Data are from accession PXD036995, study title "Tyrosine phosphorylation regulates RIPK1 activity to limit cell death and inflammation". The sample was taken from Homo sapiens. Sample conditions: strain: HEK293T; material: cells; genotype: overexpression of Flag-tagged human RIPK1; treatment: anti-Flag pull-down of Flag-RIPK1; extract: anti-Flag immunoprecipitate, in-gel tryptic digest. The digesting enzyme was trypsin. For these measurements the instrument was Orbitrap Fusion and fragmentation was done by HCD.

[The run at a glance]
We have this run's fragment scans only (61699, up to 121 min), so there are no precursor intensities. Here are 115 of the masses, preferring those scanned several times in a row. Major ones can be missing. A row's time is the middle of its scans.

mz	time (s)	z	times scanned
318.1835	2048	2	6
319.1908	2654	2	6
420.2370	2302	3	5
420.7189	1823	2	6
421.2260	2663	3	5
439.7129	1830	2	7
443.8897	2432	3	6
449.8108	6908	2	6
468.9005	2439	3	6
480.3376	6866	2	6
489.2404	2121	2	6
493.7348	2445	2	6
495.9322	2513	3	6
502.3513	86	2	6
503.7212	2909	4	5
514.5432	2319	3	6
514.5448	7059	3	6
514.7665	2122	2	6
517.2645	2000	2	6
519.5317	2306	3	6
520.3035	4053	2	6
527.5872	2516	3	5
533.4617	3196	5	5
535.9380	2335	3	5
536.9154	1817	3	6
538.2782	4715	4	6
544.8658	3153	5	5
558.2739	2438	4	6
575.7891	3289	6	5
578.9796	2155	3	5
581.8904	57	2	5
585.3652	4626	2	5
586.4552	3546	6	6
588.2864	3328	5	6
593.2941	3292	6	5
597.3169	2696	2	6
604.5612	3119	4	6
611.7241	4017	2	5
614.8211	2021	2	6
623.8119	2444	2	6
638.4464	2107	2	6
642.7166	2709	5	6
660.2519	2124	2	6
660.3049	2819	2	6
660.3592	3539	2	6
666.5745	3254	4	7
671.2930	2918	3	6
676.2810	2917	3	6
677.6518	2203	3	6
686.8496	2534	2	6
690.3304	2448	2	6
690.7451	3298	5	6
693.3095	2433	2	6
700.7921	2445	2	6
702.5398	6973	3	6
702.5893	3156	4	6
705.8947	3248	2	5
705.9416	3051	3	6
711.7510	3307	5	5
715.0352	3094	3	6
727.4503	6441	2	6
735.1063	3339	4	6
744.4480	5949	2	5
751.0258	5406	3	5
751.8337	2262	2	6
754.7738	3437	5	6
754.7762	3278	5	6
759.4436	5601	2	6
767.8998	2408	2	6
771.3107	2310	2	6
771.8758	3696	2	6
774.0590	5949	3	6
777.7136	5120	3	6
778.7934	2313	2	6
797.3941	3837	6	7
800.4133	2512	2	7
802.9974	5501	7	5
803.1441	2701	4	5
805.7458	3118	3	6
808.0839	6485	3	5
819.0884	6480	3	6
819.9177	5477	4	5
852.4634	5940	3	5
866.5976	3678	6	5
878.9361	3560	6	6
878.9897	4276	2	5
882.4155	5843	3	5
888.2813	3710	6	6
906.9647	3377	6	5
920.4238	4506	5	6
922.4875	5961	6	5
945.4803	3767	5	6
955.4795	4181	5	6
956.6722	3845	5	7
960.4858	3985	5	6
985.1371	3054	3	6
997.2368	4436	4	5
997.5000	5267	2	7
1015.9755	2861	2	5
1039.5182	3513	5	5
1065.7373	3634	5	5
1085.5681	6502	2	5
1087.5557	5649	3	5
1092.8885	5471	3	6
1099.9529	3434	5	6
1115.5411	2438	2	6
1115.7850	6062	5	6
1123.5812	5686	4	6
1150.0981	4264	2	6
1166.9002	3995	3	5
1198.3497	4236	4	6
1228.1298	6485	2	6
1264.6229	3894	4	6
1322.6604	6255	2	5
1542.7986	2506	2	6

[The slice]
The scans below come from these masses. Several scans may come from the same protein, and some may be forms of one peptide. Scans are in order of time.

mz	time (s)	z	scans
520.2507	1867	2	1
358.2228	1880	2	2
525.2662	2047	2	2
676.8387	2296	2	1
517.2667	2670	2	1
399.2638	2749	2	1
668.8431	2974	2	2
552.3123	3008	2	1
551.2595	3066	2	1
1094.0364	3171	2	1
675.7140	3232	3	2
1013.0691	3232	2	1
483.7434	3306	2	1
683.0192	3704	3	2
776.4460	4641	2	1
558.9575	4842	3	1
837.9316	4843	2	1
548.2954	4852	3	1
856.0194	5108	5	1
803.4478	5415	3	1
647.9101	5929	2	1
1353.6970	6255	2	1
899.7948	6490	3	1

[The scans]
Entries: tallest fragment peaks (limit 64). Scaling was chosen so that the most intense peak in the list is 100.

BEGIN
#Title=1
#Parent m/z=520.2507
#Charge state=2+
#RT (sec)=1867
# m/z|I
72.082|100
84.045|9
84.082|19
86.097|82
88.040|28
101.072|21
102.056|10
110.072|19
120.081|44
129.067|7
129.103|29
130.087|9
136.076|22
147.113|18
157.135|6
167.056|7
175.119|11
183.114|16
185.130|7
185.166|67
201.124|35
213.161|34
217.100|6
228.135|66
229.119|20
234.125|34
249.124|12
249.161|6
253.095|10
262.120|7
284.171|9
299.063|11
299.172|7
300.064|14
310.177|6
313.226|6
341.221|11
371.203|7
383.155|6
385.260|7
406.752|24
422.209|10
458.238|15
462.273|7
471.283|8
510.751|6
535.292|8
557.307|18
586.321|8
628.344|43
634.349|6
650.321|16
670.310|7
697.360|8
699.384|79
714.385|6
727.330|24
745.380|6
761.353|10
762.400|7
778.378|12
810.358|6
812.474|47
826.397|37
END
Proposed sequence: NFQDIM[+15.9949]QK
Conf.: 99%
Assigned peaks:
84.045  Q-NH3 immonium
84.082  K-NH3 immonium
86.097  L/I immonium
88.040  D immonium
101.072  Q immonium
120.081  F immonium
129.103  y1-H2O
130.087  y1-NH3
147.113  y1
234.125  a2
262.120  b2
422.209  y3
535.292  y4
586.321  y5-CH4SO
650.321  y5
714.385  y6-CH4SO
761.353  y6-NH3
778.378  y6

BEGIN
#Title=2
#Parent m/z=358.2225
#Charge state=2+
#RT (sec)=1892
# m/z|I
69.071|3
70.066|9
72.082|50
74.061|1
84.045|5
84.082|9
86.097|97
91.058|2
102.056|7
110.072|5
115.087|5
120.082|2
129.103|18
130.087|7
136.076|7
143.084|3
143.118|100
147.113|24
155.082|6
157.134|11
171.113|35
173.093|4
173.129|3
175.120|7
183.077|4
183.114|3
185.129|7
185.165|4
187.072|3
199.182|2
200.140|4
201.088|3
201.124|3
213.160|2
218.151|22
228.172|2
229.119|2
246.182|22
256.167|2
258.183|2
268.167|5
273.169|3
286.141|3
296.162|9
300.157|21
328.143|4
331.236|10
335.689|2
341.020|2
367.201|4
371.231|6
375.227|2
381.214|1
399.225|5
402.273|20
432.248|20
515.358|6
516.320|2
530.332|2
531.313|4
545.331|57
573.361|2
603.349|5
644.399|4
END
Proposed sequence: EAIAIAK
Conf.: 75%
Next best: AVDVLAK, 15%
Another sequence also explains some of the peaks.
Assigned peaks (best match):
84.045  E-H2O immonium
84.082  K-NH3 immonium
86.097  L/I immonium
102.056  a1
129.103  y1-H2O
130.087  y1-NH3
147.113  y1
173.093  a2
183.077  b2-H2O
200.140  y2-H2O
201.088  b2
201.124  y2-NH3
218.151  y2
256.167  internal-AIA
258.183  y5 2+
296.162  b3-H2O
331.236  y3
367.201  b4-H2O
402.273  y4
515.358  y5

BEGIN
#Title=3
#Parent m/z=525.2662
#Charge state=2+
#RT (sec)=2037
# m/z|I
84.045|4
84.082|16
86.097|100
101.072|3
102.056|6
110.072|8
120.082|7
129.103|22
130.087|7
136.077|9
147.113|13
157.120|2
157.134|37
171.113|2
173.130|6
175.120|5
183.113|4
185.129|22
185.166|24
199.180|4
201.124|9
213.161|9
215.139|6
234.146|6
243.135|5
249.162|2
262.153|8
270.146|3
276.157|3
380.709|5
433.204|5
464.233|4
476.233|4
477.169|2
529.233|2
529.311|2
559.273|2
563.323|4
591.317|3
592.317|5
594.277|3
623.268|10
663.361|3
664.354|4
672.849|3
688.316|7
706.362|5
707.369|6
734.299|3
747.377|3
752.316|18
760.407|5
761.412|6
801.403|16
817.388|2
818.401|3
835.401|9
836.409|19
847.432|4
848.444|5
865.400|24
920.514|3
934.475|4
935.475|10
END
Proposed sequence: ALLEM[+15.9949]AEEK
Conf.: 99%
Assigned peaks:
84.045  E-H2O immonium
84.082  K-NH3 immonium
86.097  L/I immonium
102.056  E immonium
129.103  y1-H2O
130.087  y1-NH3
147.113  y1
157.134  a2
185.129  b2
215.139  internal-LE-CO
243.135  internal-LE
276.157  y2
433.204  y7 2+
476.233  y4
477.169  internal-EM[+15.9949]AE
559.273  y5-CH4SO
623.268  y5
688.316  y6-CH4SO
734.299  y6-H2O
752.316  y6
801.403  y7-CH4SO
865.400  y7

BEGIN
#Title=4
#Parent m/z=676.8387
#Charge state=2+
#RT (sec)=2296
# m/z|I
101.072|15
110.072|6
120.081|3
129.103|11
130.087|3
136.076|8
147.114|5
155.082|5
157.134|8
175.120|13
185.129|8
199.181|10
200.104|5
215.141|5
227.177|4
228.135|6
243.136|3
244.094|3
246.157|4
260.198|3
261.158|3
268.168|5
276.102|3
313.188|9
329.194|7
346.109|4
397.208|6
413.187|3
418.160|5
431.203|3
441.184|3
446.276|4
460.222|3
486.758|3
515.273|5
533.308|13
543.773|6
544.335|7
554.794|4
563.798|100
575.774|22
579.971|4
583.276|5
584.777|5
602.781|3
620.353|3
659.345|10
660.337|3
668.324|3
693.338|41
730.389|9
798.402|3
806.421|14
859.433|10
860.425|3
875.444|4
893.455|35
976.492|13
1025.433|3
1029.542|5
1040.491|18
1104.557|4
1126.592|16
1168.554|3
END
Proposed sequence: LAQM[+15.9949]SIC[+57.0215]SSLAR
Conf.: 99%
Assigned peaks:
101.072  Q immonium
157.134  a2
175.120  y1
185.129  b2
246.157  y2
313.188  b3
446.276  y4
460.222  b4
533.308  y5
575.774  y10-H2O 2+
584.777  y10 2+
660.337  b6
668.324  precursor-NH3 2+
693.338  y6
806.421  y7
875.444  y8-H2O
893.455  y8
976.492  y9-CH4SO
1040.491  y9
1104.557  y10-CH4SO
1168.554  y10

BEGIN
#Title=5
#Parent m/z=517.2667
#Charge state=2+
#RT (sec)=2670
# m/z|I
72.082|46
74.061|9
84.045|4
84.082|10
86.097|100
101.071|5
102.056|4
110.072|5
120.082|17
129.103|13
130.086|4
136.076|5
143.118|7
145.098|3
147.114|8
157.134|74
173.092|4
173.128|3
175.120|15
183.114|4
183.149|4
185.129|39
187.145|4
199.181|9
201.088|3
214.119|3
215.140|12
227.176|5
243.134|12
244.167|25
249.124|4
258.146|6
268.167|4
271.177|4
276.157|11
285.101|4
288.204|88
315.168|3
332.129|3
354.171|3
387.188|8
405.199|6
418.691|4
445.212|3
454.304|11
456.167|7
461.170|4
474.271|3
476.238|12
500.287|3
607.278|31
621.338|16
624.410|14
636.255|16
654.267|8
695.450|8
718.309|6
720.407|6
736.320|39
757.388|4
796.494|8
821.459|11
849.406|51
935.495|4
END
Compared with scan 3, the neutral mass is about 16.00 Da lighter. Shared peaks include scan 3's b2, y1, y2 and y4. Shifted by that mass: scan 3's y5 to 607.278, y6 to 736.320, y7 to 849.406.
Proposed sequence: ALLEMAEEK
Conf.: 99%
Assigned peaks:
84.045  E-H2O immonium
84.082  K-NH3 immonium
86.097  L/I immonium
102.056  E immonium
129.103  y1-H2O
130.086  y1-NH3
147.114  y1
157.134  a2
173.092  internal-AE-CO
185.129  b2
199.181  internal-LL-CO
201.088  internal-AE
215.140  internal-LE-CO
227.176  internal-LL
243.134  internal-LE
258.146  y2-H2O
276.157  y2
332.129  internal-EMA
387.188  y3-H2O
405.199  y3
445.212  internal-LEMA
461.170  internal-EMAE
476.238  y4
607.278  y5
718.309  y6-H2O
736.320  y6
849.406  y7

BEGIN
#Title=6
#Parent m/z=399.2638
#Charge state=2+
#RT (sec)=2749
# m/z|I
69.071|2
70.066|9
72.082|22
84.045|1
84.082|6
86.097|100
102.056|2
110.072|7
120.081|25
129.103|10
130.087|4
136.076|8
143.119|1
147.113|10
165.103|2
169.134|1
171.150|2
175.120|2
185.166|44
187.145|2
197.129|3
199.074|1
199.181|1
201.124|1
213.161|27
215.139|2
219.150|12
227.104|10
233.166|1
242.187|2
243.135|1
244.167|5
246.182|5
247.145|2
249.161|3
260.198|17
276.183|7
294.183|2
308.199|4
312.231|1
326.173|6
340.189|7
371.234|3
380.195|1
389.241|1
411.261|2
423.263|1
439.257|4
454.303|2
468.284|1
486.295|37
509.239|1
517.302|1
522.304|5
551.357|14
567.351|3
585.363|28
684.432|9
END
Proposed sequence: IVVPEIK
Conf.: 99%
Assigned peaks:
70.066  P immonium
72.082  V immonium
84.045  E-H2O immonium
84.082  K-NH3 immonium
86.097  L/I immonium
102.056  E immonium
129.103  y1-H2O
130.087  y1-NH3
147.113  y1
169.134  internal-VP-CO
185.166  a2
197.129  internal-VP
213.161  b2
215.139  internal-EI-CO
227.104  internal-PE
242.187  y2-H2O
243.135  internal-EI
260.198  y2
312.231  b3
326.173  internal-VPE
340.189  internal-PEI
371.234  y3-H2O
389.241  y3
439.257  internal-VPEI
468.284  y4-H2O
486.295  y4
567.351  y5-H2O
585.363  y5
684.432  y6

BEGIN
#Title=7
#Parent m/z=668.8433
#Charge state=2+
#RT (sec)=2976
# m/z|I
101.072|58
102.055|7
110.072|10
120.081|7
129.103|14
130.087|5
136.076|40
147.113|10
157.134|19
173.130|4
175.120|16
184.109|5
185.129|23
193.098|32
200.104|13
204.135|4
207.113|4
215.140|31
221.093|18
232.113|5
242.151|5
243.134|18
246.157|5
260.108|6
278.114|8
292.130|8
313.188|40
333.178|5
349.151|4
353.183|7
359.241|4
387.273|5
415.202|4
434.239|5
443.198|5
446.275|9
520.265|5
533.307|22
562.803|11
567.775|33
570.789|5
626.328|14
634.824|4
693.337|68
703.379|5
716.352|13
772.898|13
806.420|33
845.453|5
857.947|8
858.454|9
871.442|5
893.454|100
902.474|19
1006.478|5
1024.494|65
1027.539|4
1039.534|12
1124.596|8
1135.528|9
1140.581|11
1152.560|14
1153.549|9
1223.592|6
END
Relative to scan 4, the neutral mass is about 15.99 Da lighter. The peaks in common include that scan's b3, y1, y2, y4, y5, y6, y7 and y8. Shifted by that mass: that scan's y9 to 1024.494, y10 to 1152.560.
Proposed sequence: LAQMSIC[+57.0215]SSLAR
Conf.: 99%
Assigned peaks:
101.072  Q immonium
157.134  a2
175.120  y1
185.129  b2
200.104  internal-AQ
232.113  internal-QM-CO
246.157  y2
260.108  internal-QM
313.188  b3
359.241  y3
446.275  y4
533.307  y5
567.775  y10-H2O 2+
693.337  y6
806.420  y7
893.454  y8
1006.478  y9-H2O
1024.494  y9
1135.528  y10-NH3
1152.560  y10
1223.592  y11

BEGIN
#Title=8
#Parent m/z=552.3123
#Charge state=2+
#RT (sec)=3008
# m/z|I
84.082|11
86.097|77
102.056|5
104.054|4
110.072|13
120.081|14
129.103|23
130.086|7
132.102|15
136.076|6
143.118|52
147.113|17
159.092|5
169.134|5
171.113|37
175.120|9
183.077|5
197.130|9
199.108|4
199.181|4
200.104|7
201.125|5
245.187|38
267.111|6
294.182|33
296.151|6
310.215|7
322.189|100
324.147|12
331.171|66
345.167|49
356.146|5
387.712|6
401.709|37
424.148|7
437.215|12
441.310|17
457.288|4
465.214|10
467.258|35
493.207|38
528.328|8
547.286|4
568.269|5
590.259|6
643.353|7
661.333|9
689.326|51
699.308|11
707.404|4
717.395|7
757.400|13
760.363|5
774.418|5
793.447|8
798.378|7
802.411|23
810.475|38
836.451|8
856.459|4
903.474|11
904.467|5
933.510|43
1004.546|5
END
Proposed sequence: VAPETKAIM[+15.9949]K
Conf.: 99%
Assigned peaks:
84.082  K-NH3 immonium
86.097  L/I immonium
102.056  E immonium
104.054  M immonium
129.103  y1-H2O
130.086  y1-NH3
143.118  a2
147.113  y1
171.113  b2
467.258  y8 2+
793.447  b8-NH3
810.475  b8
836.451  y7
933.510  y8
1004.546  y9
Likely co-fragmented peptide: HWPFMVVNDAGRPK [z=3] - b2 324.147, y4 457.288, y5 528.328, b4 568.269, y6 643.353, b5 699.308, y7 757.400, b6 798.378

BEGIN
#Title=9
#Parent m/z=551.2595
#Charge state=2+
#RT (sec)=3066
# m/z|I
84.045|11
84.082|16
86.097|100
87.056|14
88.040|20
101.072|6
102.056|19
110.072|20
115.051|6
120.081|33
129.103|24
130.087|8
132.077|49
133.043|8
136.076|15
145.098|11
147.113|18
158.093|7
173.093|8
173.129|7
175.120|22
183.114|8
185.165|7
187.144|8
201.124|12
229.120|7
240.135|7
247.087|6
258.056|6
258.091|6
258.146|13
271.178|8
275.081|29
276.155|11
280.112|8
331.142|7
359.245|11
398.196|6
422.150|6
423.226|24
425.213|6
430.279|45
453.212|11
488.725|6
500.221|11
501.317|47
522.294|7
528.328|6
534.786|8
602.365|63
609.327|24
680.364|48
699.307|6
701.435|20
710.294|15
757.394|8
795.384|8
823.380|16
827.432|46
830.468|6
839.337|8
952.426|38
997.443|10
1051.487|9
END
Proposed sequence: NC[+57.0215]FASVFEK
Conf.: 99%
Assigned peaks:
84.045  E-H2O immonium
84.082  K-NH3 immonium
87.056  a1
102.056  E immonium
120.081  F immonium
129.103  y1-H2O
130.087  y1-NH3
133.043  C(cam) immonium
147.113  y1
247.087  a2
258.056  b2-NH3
258.146  y2-H2O
275.081  b2
276.155  y2
422.150  b3
423.226  y3
522.294  y4
609.327  y5
680.364  y6
827.432  y7

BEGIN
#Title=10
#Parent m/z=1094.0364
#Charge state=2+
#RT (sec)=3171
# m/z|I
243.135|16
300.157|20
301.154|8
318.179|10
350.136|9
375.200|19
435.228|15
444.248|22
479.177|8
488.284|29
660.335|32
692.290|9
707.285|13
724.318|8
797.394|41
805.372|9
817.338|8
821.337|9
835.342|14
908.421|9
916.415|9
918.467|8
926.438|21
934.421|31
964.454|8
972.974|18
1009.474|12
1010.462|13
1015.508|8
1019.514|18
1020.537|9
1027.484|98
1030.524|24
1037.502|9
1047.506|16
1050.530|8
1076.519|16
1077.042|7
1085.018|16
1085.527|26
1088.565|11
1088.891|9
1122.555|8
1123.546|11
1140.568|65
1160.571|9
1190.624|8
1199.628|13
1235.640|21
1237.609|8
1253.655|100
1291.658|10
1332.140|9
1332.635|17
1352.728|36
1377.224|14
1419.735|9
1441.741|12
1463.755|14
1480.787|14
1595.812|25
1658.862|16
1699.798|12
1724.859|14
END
Proposed sequence: IEGYEDQVLITEHGDLGNGK
Conf.: 99%
Assigned peaks:
243.135  b2
300.157  b3
301.154  y3-NH3
318.179  y3
350.136  internal-EGY
375.200  y4
479.177  internal-EGYE
488.284  y5
660.335  y7
707.285  b6
797.394  y8
817.338  b7-H2O
835.342  b7
908.421  y9-H2O
916.415  b8-H2O
926.438  y9
934.421  b8
964.454  y18-NH3 2+
972.974  y18 2+
1009.474  y10-H2O
1010.462  y10-NH3
1019.514  a9
1027.484  y10
1037.502  y19 2+
1047.506  b9
1085.527  precursor-NH3 2+
1122.555  y11-H2O
1123.546  y11-NH3
1140.568  y11
1235.640  y12-H2O
1253.655  y12
1352.728  y13
1463.755  y14-NH3
1480.787  y14
1595.812  y15
1699.798  b15
1724.859  y16

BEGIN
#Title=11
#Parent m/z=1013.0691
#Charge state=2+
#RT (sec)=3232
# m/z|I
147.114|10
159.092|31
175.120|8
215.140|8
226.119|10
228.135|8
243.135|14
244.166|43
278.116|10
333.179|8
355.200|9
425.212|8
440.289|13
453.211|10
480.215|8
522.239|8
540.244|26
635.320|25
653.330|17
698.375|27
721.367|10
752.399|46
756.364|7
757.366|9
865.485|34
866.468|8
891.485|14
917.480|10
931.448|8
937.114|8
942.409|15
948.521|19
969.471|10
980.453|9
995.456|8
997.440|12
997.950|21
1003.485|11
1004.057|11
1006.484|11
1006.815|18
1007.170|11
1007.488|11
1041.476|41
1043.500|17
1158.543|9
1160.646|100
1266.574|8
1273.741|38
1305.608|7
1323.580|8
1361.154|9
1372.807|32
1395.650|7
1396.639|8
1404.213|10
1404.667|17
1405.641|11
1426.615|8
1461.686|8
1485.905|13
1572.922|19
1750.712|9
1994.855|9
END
Proposed sequence: DISHSIVLPAAVSSAHPVPK
Conf.: 90%
Assigned peaks:
147.114  y1
244.166  y2
440.289  y4
453.211  b4
522.239  b5-H2O
540.244  b5
635.320  b6-H2O
653.330  b6
752.399  b7
865.485  b8
891.485  b18 2+
1004.057  precursor-H2O 2+
1160.646  y12
1273.741  y13
1372.807  y14
1485.905  y15
1572.922  y16

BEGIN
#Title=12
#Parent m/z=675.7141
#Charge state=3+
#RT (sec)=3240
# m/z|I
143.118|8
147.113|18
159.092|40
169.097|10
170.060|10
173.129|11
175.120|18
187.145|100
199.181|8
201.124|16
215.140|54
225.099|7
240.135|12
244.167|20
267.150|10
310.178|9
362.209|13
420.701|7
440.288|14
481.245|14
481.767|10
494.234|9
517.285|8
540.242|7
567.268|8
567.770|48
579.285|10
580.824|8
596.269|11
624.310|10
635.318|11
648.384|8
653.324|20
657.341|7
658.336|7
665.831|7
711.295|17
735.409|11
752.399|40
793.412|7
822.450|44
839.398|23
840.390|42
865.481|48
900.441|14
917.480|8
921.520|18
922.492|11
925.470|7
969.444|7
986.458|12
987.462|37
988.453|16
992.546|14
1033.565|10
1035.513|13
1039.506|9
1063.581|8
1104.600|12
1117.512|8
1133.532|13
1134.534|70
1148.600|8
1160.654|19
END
The same neutral mass as scan 11, in a different charge state and at about the same time. The peaks in common include scan 11's b5, b6, b7, b8, y1, y2, y4 and y12.
Proposed sequence: DISHSIVLPAAVSSAHPVPK
Conf.: 99%
Assigned peaks:
147.113  y1
201.124  a2
240.135  internal-PAA
244.167  y2
440.288  y4
481.767  b9 2+
517.285  b10 2+
540.242  b5
580.824  y12 2+
635.318  b6-H2O
648.384  y6
653.324  b6
735.409  y7
752.399  b7
793.412  b16 2+
822.450  y8
865.481  b8
921.520  y9
992.546  y10
1033.565  b10
1063.581  y11
1104.600  b11
1160.654  y12
Likely co-fragmented peptide: TIFFKDDGNYK [z=2] - b2 215.140, y2 310.178, b3 362.209, y5 596.269, y6 711.295, y8 986.458, y9 1133.532

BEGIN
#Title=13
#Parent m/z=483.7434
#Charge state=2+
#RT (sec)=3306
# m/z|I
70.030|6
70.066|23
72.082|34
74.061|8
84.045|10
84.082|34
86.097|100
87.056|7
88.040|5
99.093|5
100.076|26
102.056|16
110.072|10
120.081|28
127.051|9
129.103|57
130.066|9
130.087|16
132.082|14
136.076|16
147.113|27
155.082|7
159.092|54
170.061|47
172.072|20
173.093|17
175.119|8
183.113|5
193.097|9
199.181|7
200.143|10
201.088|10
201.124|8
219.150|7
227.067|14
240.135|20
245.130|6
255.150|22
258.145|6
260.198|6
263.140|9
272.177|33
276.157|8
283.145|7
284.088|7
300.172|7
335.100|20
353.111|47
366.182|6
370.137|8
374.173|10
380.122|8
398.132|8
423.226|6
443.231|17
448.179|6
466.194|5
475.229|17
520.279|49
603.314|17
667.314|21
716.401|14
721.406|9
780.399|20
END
Proposed sequence: IWM[+15.9949]LEMK
Conf.: 75%
Next best: WIM[+15.9949]LEMK, 5%
Two adjacent residues could be the other way round.
Assigned peaks (best match):
84.045  E-H2O immonium
84.082  K-NH3 immonium
86.097  L/I immonium
102.056  E immonium
129.103  y1-H2O
130.087  y1-NH3
147.113  y1
159.092  W immonium
272.177  a2
300.172  b2
374.173  internal-LEM
475.229  precursor-NH3 2+
520.279  y4
603.314  y5-CH4SO
667.314  y5

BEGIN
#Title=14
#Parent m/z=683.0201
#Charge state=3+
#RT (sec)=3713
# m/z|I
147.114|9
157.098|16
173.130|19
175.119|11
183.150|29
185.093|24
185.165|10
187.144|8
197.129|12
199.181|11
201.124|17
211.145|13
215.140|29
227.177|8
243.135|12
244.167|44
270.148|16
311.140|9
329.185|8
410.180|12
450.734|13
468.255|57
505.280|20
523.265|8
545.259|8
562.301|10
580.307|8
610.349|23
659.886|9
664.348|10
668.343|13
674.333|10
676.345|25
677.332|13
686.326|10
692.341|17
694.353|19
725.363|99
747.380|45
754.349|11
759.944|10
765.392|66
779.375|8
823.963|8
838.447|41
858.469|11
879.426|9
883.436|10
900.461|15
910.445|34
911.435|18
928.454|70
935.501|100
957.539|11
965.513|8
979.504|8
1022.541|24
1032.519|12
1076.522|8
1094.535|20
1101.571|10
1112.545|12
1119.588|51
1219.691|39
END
Proposed sequence: EIISHNAYPSPLGYGGFPK
Conf.: 99%
Assigned peaks:
147.114  y1
157.098  internal-PS-CO
173.130  internal-IS-CO
183.150  internal-PL-CO
185.093  internal-PS
199.181  internal-II-CO
201.124  internal-IS
211.145  internal-PL
215.140  a2
227.177  internal-II
243.135  b2
244.167  y2
410.180  internal-SHNA
468.255  y9 2+
505.280  y5
562.301  b5-H2O
580.307  b5
668.343  y6
676.345  b6-H2O
694.353  b6
725.363  y7
747.380  b7-H2O
765.392  b7
838.447  y8
900.461  a8
910.445  b8-H2O
911.435  b8-NH3
928.454  b8
935.501  y9
1022.541  y10
1094.535  b10-H2O
1101.571  y11-H2O
1112.545  b10
1119.588  y11

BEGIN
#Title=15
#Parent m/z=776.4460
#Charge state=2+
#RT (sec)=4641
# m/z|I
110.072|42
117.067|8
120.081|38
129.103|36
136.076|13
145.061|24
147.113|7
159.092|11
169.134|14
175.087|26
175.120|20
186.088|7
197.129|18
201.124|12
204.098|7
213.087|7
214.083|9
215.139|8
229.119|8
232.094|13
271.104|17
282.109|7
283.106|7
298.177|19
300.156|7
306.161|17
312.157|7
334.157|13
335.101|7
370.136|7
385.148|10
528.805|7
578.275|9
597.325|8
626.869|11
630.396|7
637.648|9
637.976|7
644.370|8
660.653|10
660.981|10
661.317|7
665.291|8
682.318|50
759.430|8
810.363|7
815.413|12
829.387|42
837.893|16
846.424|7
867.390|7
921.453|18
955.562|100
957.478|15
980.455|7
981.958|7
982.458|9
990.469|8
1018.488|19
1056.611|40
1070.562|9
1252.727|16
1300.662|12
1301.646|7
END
Proposed sequence: LADPVTPVETILQR
Conf.: 90%
Assigned peaks:
175.120  y1
298.177  internal-PVT
300.156  b3
312.157  internal-DPV
528.805  y9 2+
597.325  b6
626.869  y11 2+
630.396  y5
759.430  y6
955.562  y8
1056.611  y9
1252.727  y11

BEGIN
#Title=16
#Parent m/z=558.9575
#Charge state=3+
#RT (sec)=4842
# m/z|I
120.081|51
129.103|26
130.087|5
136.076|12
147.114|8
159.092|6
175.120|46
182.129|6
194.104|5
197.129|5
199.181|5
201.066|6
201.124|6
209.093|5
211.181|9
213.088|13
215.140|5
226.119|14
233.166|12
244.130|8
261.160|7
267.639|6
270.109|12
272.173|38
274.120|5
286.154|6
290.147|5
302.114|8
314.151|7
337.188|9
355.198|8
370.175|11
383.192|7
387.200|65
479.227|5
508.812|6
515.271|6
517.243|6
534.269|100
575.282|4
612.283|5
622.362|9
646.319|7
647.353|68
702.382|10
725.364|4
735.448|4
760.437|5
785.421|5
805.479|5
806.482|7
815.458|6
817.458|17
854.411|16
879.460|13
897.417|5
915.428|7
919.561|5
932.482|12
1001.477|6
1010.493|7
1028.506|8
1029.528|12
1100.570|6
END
Proposed sequence: DKW[+31.9898]LAPDGLIFPDR
Conf.: 85%
Assigned peaks:
120.081  F immonium
159.092  W immonium
175.120  y1
194.104  y3 2+
213.088  internal-PD
226.119  b2-H2O
233.166  internal-IF-CO
244.130  b2
261.160  internal-IF
267.639  y4 2+
270.109  internal-PDG
290.147  y2
370.175  y3-NH3
383.192  internal-PDGL
387.200  y3
515.271  y9 2+
517.243  y4-NH3
534.269  y4
575.282  b4
646.319  b5
647.353  y5
725.364  b6-H2O
760.437  y6
817.458  y7
897.417  b8-H2O
915.428  b8
932.482  y8
1010.493  b9-H2O
1028.506  b9
1029.528  y9
1100.570  y10

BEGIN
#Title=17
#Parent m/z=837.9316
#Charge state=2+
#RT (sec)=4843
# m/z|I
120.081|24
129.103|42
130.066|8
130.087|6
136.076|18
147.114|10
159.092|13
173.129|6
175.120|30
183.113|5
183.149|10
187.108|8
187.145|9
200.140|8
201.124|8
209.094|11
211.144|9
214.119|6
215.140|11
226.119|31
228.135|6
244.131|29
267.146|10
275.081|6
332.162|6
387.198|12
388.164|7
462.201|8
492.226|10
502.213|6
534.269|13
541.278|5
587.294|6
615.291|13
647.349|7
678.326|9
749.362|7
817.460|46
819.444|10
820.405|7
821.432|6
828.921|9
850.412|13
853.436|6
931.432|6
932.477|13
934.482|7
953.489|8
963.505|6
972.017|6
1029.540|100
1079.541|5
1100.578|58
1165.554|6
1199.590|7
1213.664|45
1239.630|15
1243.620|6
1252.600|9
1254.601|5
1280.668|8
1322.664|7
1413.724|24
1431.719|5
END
Same neutral mass as scan 16, in a different charge state and at about the same time. Shared peaks include scan 16's y1, y3, y4, y5, y7, y8, y9 and y10.
Proposed sequence: DKW[+31.9898]LAPDGLIFPDR
Conf.: 90%
Assigned peaks:
120.081  F immonium
159.092  W immonium
175.120  y1
226.119  b2-H2O
244.131  b2
332.162  internal-W[+31.9898]L
387.198  y3
462.201  b3
534.269  y4
647.349  y5
817.460  y7
828.921  precursor-H2O 2+
932.477  y8
1029.540  y9
1100.578  y10
1213.664  y11
1413.724  y12-H2O
1431.719  y12

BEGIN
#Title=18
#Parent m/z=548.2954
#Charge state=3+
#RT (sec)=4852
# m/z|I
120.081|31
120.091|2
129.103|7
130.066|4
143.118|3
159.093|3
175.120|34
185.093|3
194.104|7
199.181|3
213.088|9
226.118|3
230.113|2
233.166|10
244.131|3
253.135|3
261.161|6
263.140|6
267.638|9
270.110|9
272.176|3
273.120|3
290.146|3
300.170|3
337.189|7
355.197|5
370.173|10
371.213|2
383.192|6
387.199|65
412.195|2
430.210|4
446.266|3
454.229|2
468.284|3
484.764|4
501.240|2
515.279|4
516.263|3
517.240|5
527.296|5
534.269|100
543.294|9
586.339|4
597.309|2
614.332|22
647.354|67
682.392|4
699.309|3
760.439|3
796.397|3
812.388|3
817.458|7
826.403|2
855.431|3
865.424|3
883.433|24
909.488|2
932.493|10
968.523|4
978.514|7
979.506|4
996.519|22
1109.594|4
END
Against scan 17, this peptide measures about 31.98 Da lighter. Recurring here: that scan's b2, y1, y3, y4, y5, y7 and y8. Shifted by that mass: scan 17's b3 to 430.210.
Proposed sequence: DKWLAPDGLIFPDR
Conf.: 98%
Assigned peaks:
120.081  F immonium
159.093  W immonium
175.120  y1
185.093  internal-PD-CO
194.104  y3 2+
213.088  internal-PD
226.118  b2-H2O
233.166  internal-IF-CO
244.131  b2
261.161  internal-IF
267.638  y4 2+
270.110  internal-PDG
272.176  internal-WL-CO
273.120  y2-NH3
290.146  y2
300.170  internal-WL
370.173  y3-NH3
383.192  internal-PDGL
387.199  y3
412.195  b3-H2O
430.210  b3
515.279  y9 2+
516.263  y4-H2O
517.240  y4-NH3
534.269  y4
543.294  b4
586.339  a5
597.309  b5-NH3
614.332  b5
647.354  y5
760.439  y6
817.458  y7
826.403  b7
865.424  b8-H2O
883.433  b8
932.493  y8
968.523  a9
978.514  b9-H2O
996.519  b9
1109.594  b10

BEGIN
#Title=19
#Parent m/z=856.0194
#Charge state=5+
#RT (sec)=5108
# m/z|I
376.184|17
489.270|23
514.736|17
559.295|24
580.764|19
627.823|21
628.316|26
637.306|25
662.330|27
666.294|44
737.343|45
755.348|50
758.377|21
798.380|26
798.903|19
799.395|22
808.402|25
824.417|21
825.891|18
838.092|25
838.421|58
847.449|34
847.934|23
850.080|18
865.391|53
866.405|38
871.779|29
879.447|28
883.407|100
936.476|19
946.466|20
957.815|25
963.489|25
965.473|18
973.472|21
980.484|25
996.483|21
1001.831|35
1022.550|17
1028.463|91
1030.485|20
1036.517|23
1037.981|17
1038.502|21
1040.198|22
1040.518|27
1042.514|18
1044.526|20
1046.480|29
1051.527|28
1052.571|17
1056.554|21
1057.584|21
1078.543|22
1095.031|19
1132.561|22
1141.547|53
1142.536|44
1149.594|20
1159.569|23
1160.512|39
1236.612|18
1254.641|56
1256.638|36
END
Proposed sequence: EGAAHAFAQYNLDQFTPVKIEGYEDQVLITEHGDLGN[+0.9840]GK
Conf.: 85%
Assigned peaks:
376.184  y4
489.270  y5
514.736  y10 2+
580.764  b11 2+
627.823  y12 2+
637.306  b12 2+
666.294  b7-H2O
737.343  b8-H2O
755.348  b8
798.380  y8
798.903  y15 2+
838.092  y23 3+
838.421  y23 3+ M+1
865.391  b9-H2O
871.779  y24 3+
883.407  b9
963.489  y26 3+
973.472  y18 2+
1001.831  y27 3+
1028.463  y10
1036.517  b19-NH3 2+
1037.981  y19 2+
1046.480  b10
1141.547  y11
1160.512  b11
1254.641  y12
1256.638  y23 2+

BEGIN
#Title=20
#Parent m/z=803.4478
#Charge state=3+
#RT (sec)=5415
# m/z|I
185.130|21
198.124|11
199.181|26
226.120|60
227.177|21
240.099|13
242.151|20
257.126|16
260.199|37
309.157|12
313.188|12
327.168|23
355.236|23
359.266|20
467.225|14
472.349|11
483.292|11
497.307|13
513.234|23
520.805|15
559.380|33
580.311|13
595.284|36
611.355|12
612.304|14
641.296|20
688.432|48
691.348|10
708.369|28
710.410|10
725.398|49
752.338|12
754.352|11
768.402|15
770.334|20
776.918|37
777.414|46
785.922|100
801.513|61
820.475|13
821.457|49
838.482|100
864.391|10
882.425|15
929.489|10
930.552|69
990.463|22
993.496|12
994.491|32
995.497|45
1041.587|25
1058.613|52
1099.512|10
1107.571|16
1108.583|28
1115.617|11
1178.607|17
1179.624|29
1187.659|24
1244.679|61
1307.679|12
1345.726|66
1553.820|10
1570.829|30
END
Proposed sequence: LLQQQNLPQTGEQELESLVLK
Conf.: 99%
Assigned peaks:
198.124  internal-PQ-CO
199.181  a2
226.120  internal-PQ
227.177  b2
242.151  internal-LQ
257.126  internal-QQ
260.199  y2
309.157  internal-PQT-H2O
327.168  internal-PQT
355.236  b3
359.266  y3
472.349  y4
483.292  b4
513.234  internal-PQTGE
520.805  y9-H2O 2+
559.380  y5
611.355  b5
641.296  internal-PQTGEQ
688.432  y6
708.369  b6-NH3
725.398  b6
776.918  y14-H2O 2+
777.414  y14-NH3 2+
785.922  y14 2+
801.513  y7
820.475  b7-H2O
821.457  b7-NH3
838.482  b7
930.552  y8
1041.587  y9-NH3
1058.613  y9
1187.659  y10
1244.679  y11
1345.726  y12
1553.820  y14-NH3
1570.829  y14

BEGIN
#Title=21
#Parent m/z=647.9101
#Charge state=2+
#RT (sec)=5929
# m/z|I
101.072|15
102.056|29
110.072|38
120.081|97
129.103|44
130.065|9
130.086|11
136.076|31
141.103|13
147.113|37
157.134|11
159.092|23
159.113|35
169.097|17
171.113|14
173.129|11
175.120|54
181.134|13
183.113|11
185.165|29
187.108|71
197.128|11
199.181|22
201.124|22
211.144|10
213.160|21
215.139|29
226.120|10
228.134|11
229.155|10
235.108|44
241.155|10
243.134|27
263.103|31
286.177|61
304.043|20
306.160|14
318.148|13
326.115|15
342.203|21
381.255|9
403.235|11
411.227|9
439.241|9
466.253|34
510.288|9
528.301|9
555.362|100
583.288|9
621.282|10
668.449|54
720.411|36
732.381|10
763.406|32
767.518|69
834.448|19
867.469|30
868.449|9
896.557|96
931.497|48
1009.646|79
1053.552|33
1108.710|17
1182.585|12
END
Proposed sequence: SVVLEVLPLLGR
Conf.: 99%
Assigned peaks:
102.056  E immonium
159.113  a2
169.097  b2-H2O
175.120  y1
187.108  b2
286.177  b3
342.203  internal-VLE
381.255  b4-H2O
510.288  b5-H2O
528.301  b5
555.362  y5
668.449  y6
767.518  y7
896.557  y8
1009.646  y9
1108.710  y10

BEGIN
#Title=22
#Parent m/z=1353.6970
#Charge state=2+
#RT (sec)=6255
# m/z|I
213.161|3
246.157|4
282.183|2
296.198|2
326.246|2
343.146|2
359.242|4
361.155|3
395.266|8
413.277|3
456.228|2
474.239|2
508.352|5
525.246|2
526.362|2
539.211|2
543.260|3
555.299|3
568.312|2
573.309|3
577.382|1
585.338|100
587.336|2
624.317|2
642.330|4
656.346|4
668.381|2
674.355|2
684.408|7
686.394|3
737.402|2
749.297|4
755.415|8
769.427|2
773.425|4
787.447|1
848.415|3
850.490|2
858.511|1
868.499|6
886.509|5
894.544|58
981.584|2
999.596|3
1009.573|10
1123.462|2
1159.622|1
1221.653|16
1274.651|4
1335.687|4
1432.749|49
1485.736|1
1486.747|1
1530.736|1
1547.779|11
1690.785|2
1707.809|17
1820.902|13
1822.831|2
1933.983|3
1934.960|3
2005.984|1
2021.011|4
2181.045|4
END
Proposed sequence: VLLSIC[+57.0215]SLLC[+57.0215]DPNPDDPLVPEIAR
Conf.: 99%
Assigned peaks:
213.161  b2
246.157  y2
326.246  b3
343.146  internal-SIC[+57.0215]-H2O
359.242  y3
361.155  internal-SIC[+57.0215]
395.266  b4-H2O
413.277  b4
474.239  internal-LSIC[+57.0215]
508.352  b5-H2O
526.362  b5
539.211  internal-PNPDD
568.312  y5-NH3
585.338  y5
668.381  b6-H2O
684.408  y6
686.394  b6
755.415  b7-H2O
773.425  b7
858.511  a8
868.499  b8-H2O
886.509  b8
894.544  y8
981.584  b9-H2O
999.596  b9
1009.573  y9
1159.622  b10
1221.653  y11
1274.651  b11
1335.687  y12
1432.749  y13
1547.779  y14
1690.785  y15-NH3
1707.809  y15
1820.902  y16
1933.983  y17
2005.984  b18-NH3
2021.011  y18
2181.045  y19

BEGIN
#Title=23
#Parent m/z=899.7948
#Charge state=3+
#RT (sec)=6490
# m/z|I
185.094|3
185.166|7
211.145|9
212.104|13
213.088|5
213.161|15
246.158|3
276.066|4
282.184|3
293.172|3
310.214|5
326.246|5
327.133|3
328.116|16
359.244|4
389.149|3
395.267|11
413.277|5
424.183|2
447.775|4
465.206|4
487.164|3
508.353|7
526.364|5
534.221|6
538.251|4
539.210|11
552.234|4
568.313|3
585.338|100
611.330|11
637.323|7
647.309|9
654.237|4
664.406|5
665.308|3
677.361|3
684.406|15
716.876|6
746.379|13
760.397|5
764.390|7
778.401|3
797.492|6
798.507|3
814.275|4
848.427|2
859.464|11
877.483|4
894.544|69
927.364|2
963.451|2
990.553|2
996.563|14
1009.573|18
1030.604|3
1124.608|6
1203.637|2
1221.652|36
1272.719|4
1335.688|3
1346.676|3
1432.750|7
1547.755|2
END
Relative to scan 22, this peptide measures about 9.02 Da lighter. Recurring here: scan 22's y3, y5, y6, y8, y9, y11, y12 and y13. Shifted by that mass: that scan's b6 to 677.361, b7 to 764.390.
Proposed sequence: VLLSIC[+47.9847]SLLC[+57.0215]DPNPDDPLVPEIAR
Conf.: 90%
Assigned peaks:
185.094  internal-DP-CO
185.166  a2
211.145  internal-PL
212.104  internal-PN
213.088  internal-DP
213.161  b2
246.158  y2
276.066  internal-C[+57.0215]D
293.172  y5 2+
310.214  internal-PLV
326.246  b3
327.133  internal-DPN
328.116  internal-PDD
359.244  y3
389.149  internal-LC[+57.0215]D
395.267  b4-H2O
413.277  b4
424.183  internal-DPNP
447.775  y8 2+
465.206  internal-LSIC[+47.9847]
487.164  internal-C[+57.0215]DPN
508.353  b5-H2O
526.364  b5
538.251  internal-PDDPL
539.210  internal-PNPDD
568.313  y5-NH3
585.338  y5
611.330  y11 2+
637.323  internal-PDDPLV
677.361  b6
684.406  y6
716.876  y13 2+
746.379  b7-H2O
764.390  b7
797.492  y7
859.464  b8-H2O
894.544  y8
990.553  b9
1009.573  y9
1124.608  y10
1203.637  y11-H2O
1221.652  y11
1335.688  y12
1432.750  y13

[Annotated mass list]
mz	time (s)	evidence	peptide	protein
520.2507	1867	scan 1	NFQDIM[+15.9949]QK	ALAS1
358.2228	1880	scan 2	EAIAIAK (uncertain)	GEMIN5, if the peptide is right
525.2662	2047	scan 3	ALLEM[+15.9949]AEEK	TXLNA
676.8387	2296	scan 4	LAQM[+15.9949]SIC[+57.0215]SSLAR	BPNT1
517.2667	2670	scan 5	ALLEMAEEK	TXLNA
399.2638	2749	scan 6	IVVPEIK	CAMKK2
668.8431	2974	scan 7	LAQMSIC[+57.0215]SSLAR	BPNT1
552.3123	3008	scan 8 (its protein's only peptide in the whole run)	VAPETKAIM[+15.9949]K	CPZ (rests on one peptide)
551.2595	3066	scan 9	NC[+57.0215]FASVFEK	ARPC2
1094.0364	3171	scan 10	IEGYEDQVLITEHGDLGNGK	CAPZA2
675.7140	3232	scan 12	DISHSIVLPAAVSSAHPVPK	METAP1D
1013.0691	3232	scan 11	DISHSIVLPAAVSSAHPVPK	METAP1D
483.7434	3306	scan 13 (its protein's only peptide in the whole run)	IWM[+15.9949]LEMK (uncertain)	ZZEF1, if the peptide is right (rests on one peptide)
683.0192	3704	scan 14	EIISHNAYPSPLGYGGFPK	METAP1D
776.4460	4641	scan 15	LADPVTPVETILQR	GNL3L
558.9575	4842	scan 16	DKW[+31.9898]LAPDGLIFPDR	PRMT1
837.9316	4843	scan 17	DKW[+31.9898]LAPDGLIFPDR	PRMT1
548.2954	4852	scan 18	DKWLAPDGLIFPDR	PRMT1
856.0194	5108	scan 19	EGAAHAFAQYNLDQFTPVKIEGYEDQVLITEHGDLGN[+0.9840]GK	CAPZA2
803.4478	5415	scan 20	LLQQQNLPQTGEQELESLVLK	INPPL1
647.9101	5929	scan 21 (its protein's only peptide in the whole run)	SVVLEVLPLLGR	DGKQ (rests on one peptide)
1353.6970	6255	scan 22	VLLSIC[+57.0215]SLLC[+57.0215]DPNPDDPLVPEIAR	UBE2D3 (or a close relative)
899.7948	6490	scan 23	VLLSIC[+47.9847]SLLC[+57.0215]DPNPDDPLVPEIAR	UBE2D3 (or a close relative)

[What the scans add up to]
- Scans 10 and 19: 2 peptides of F-actin-capping protein subunit alpha-2 (CAPZA2, P47755). These scans cover residues 48-86 of its 286 residues.
- Scans 11, 12 and 14: 2 peptides of Methionine aminopeptidase 1D, mitochondrial (METAP1D, Q6UB28). These scans cover residues 47-66 and 131-149 of its 335 residues.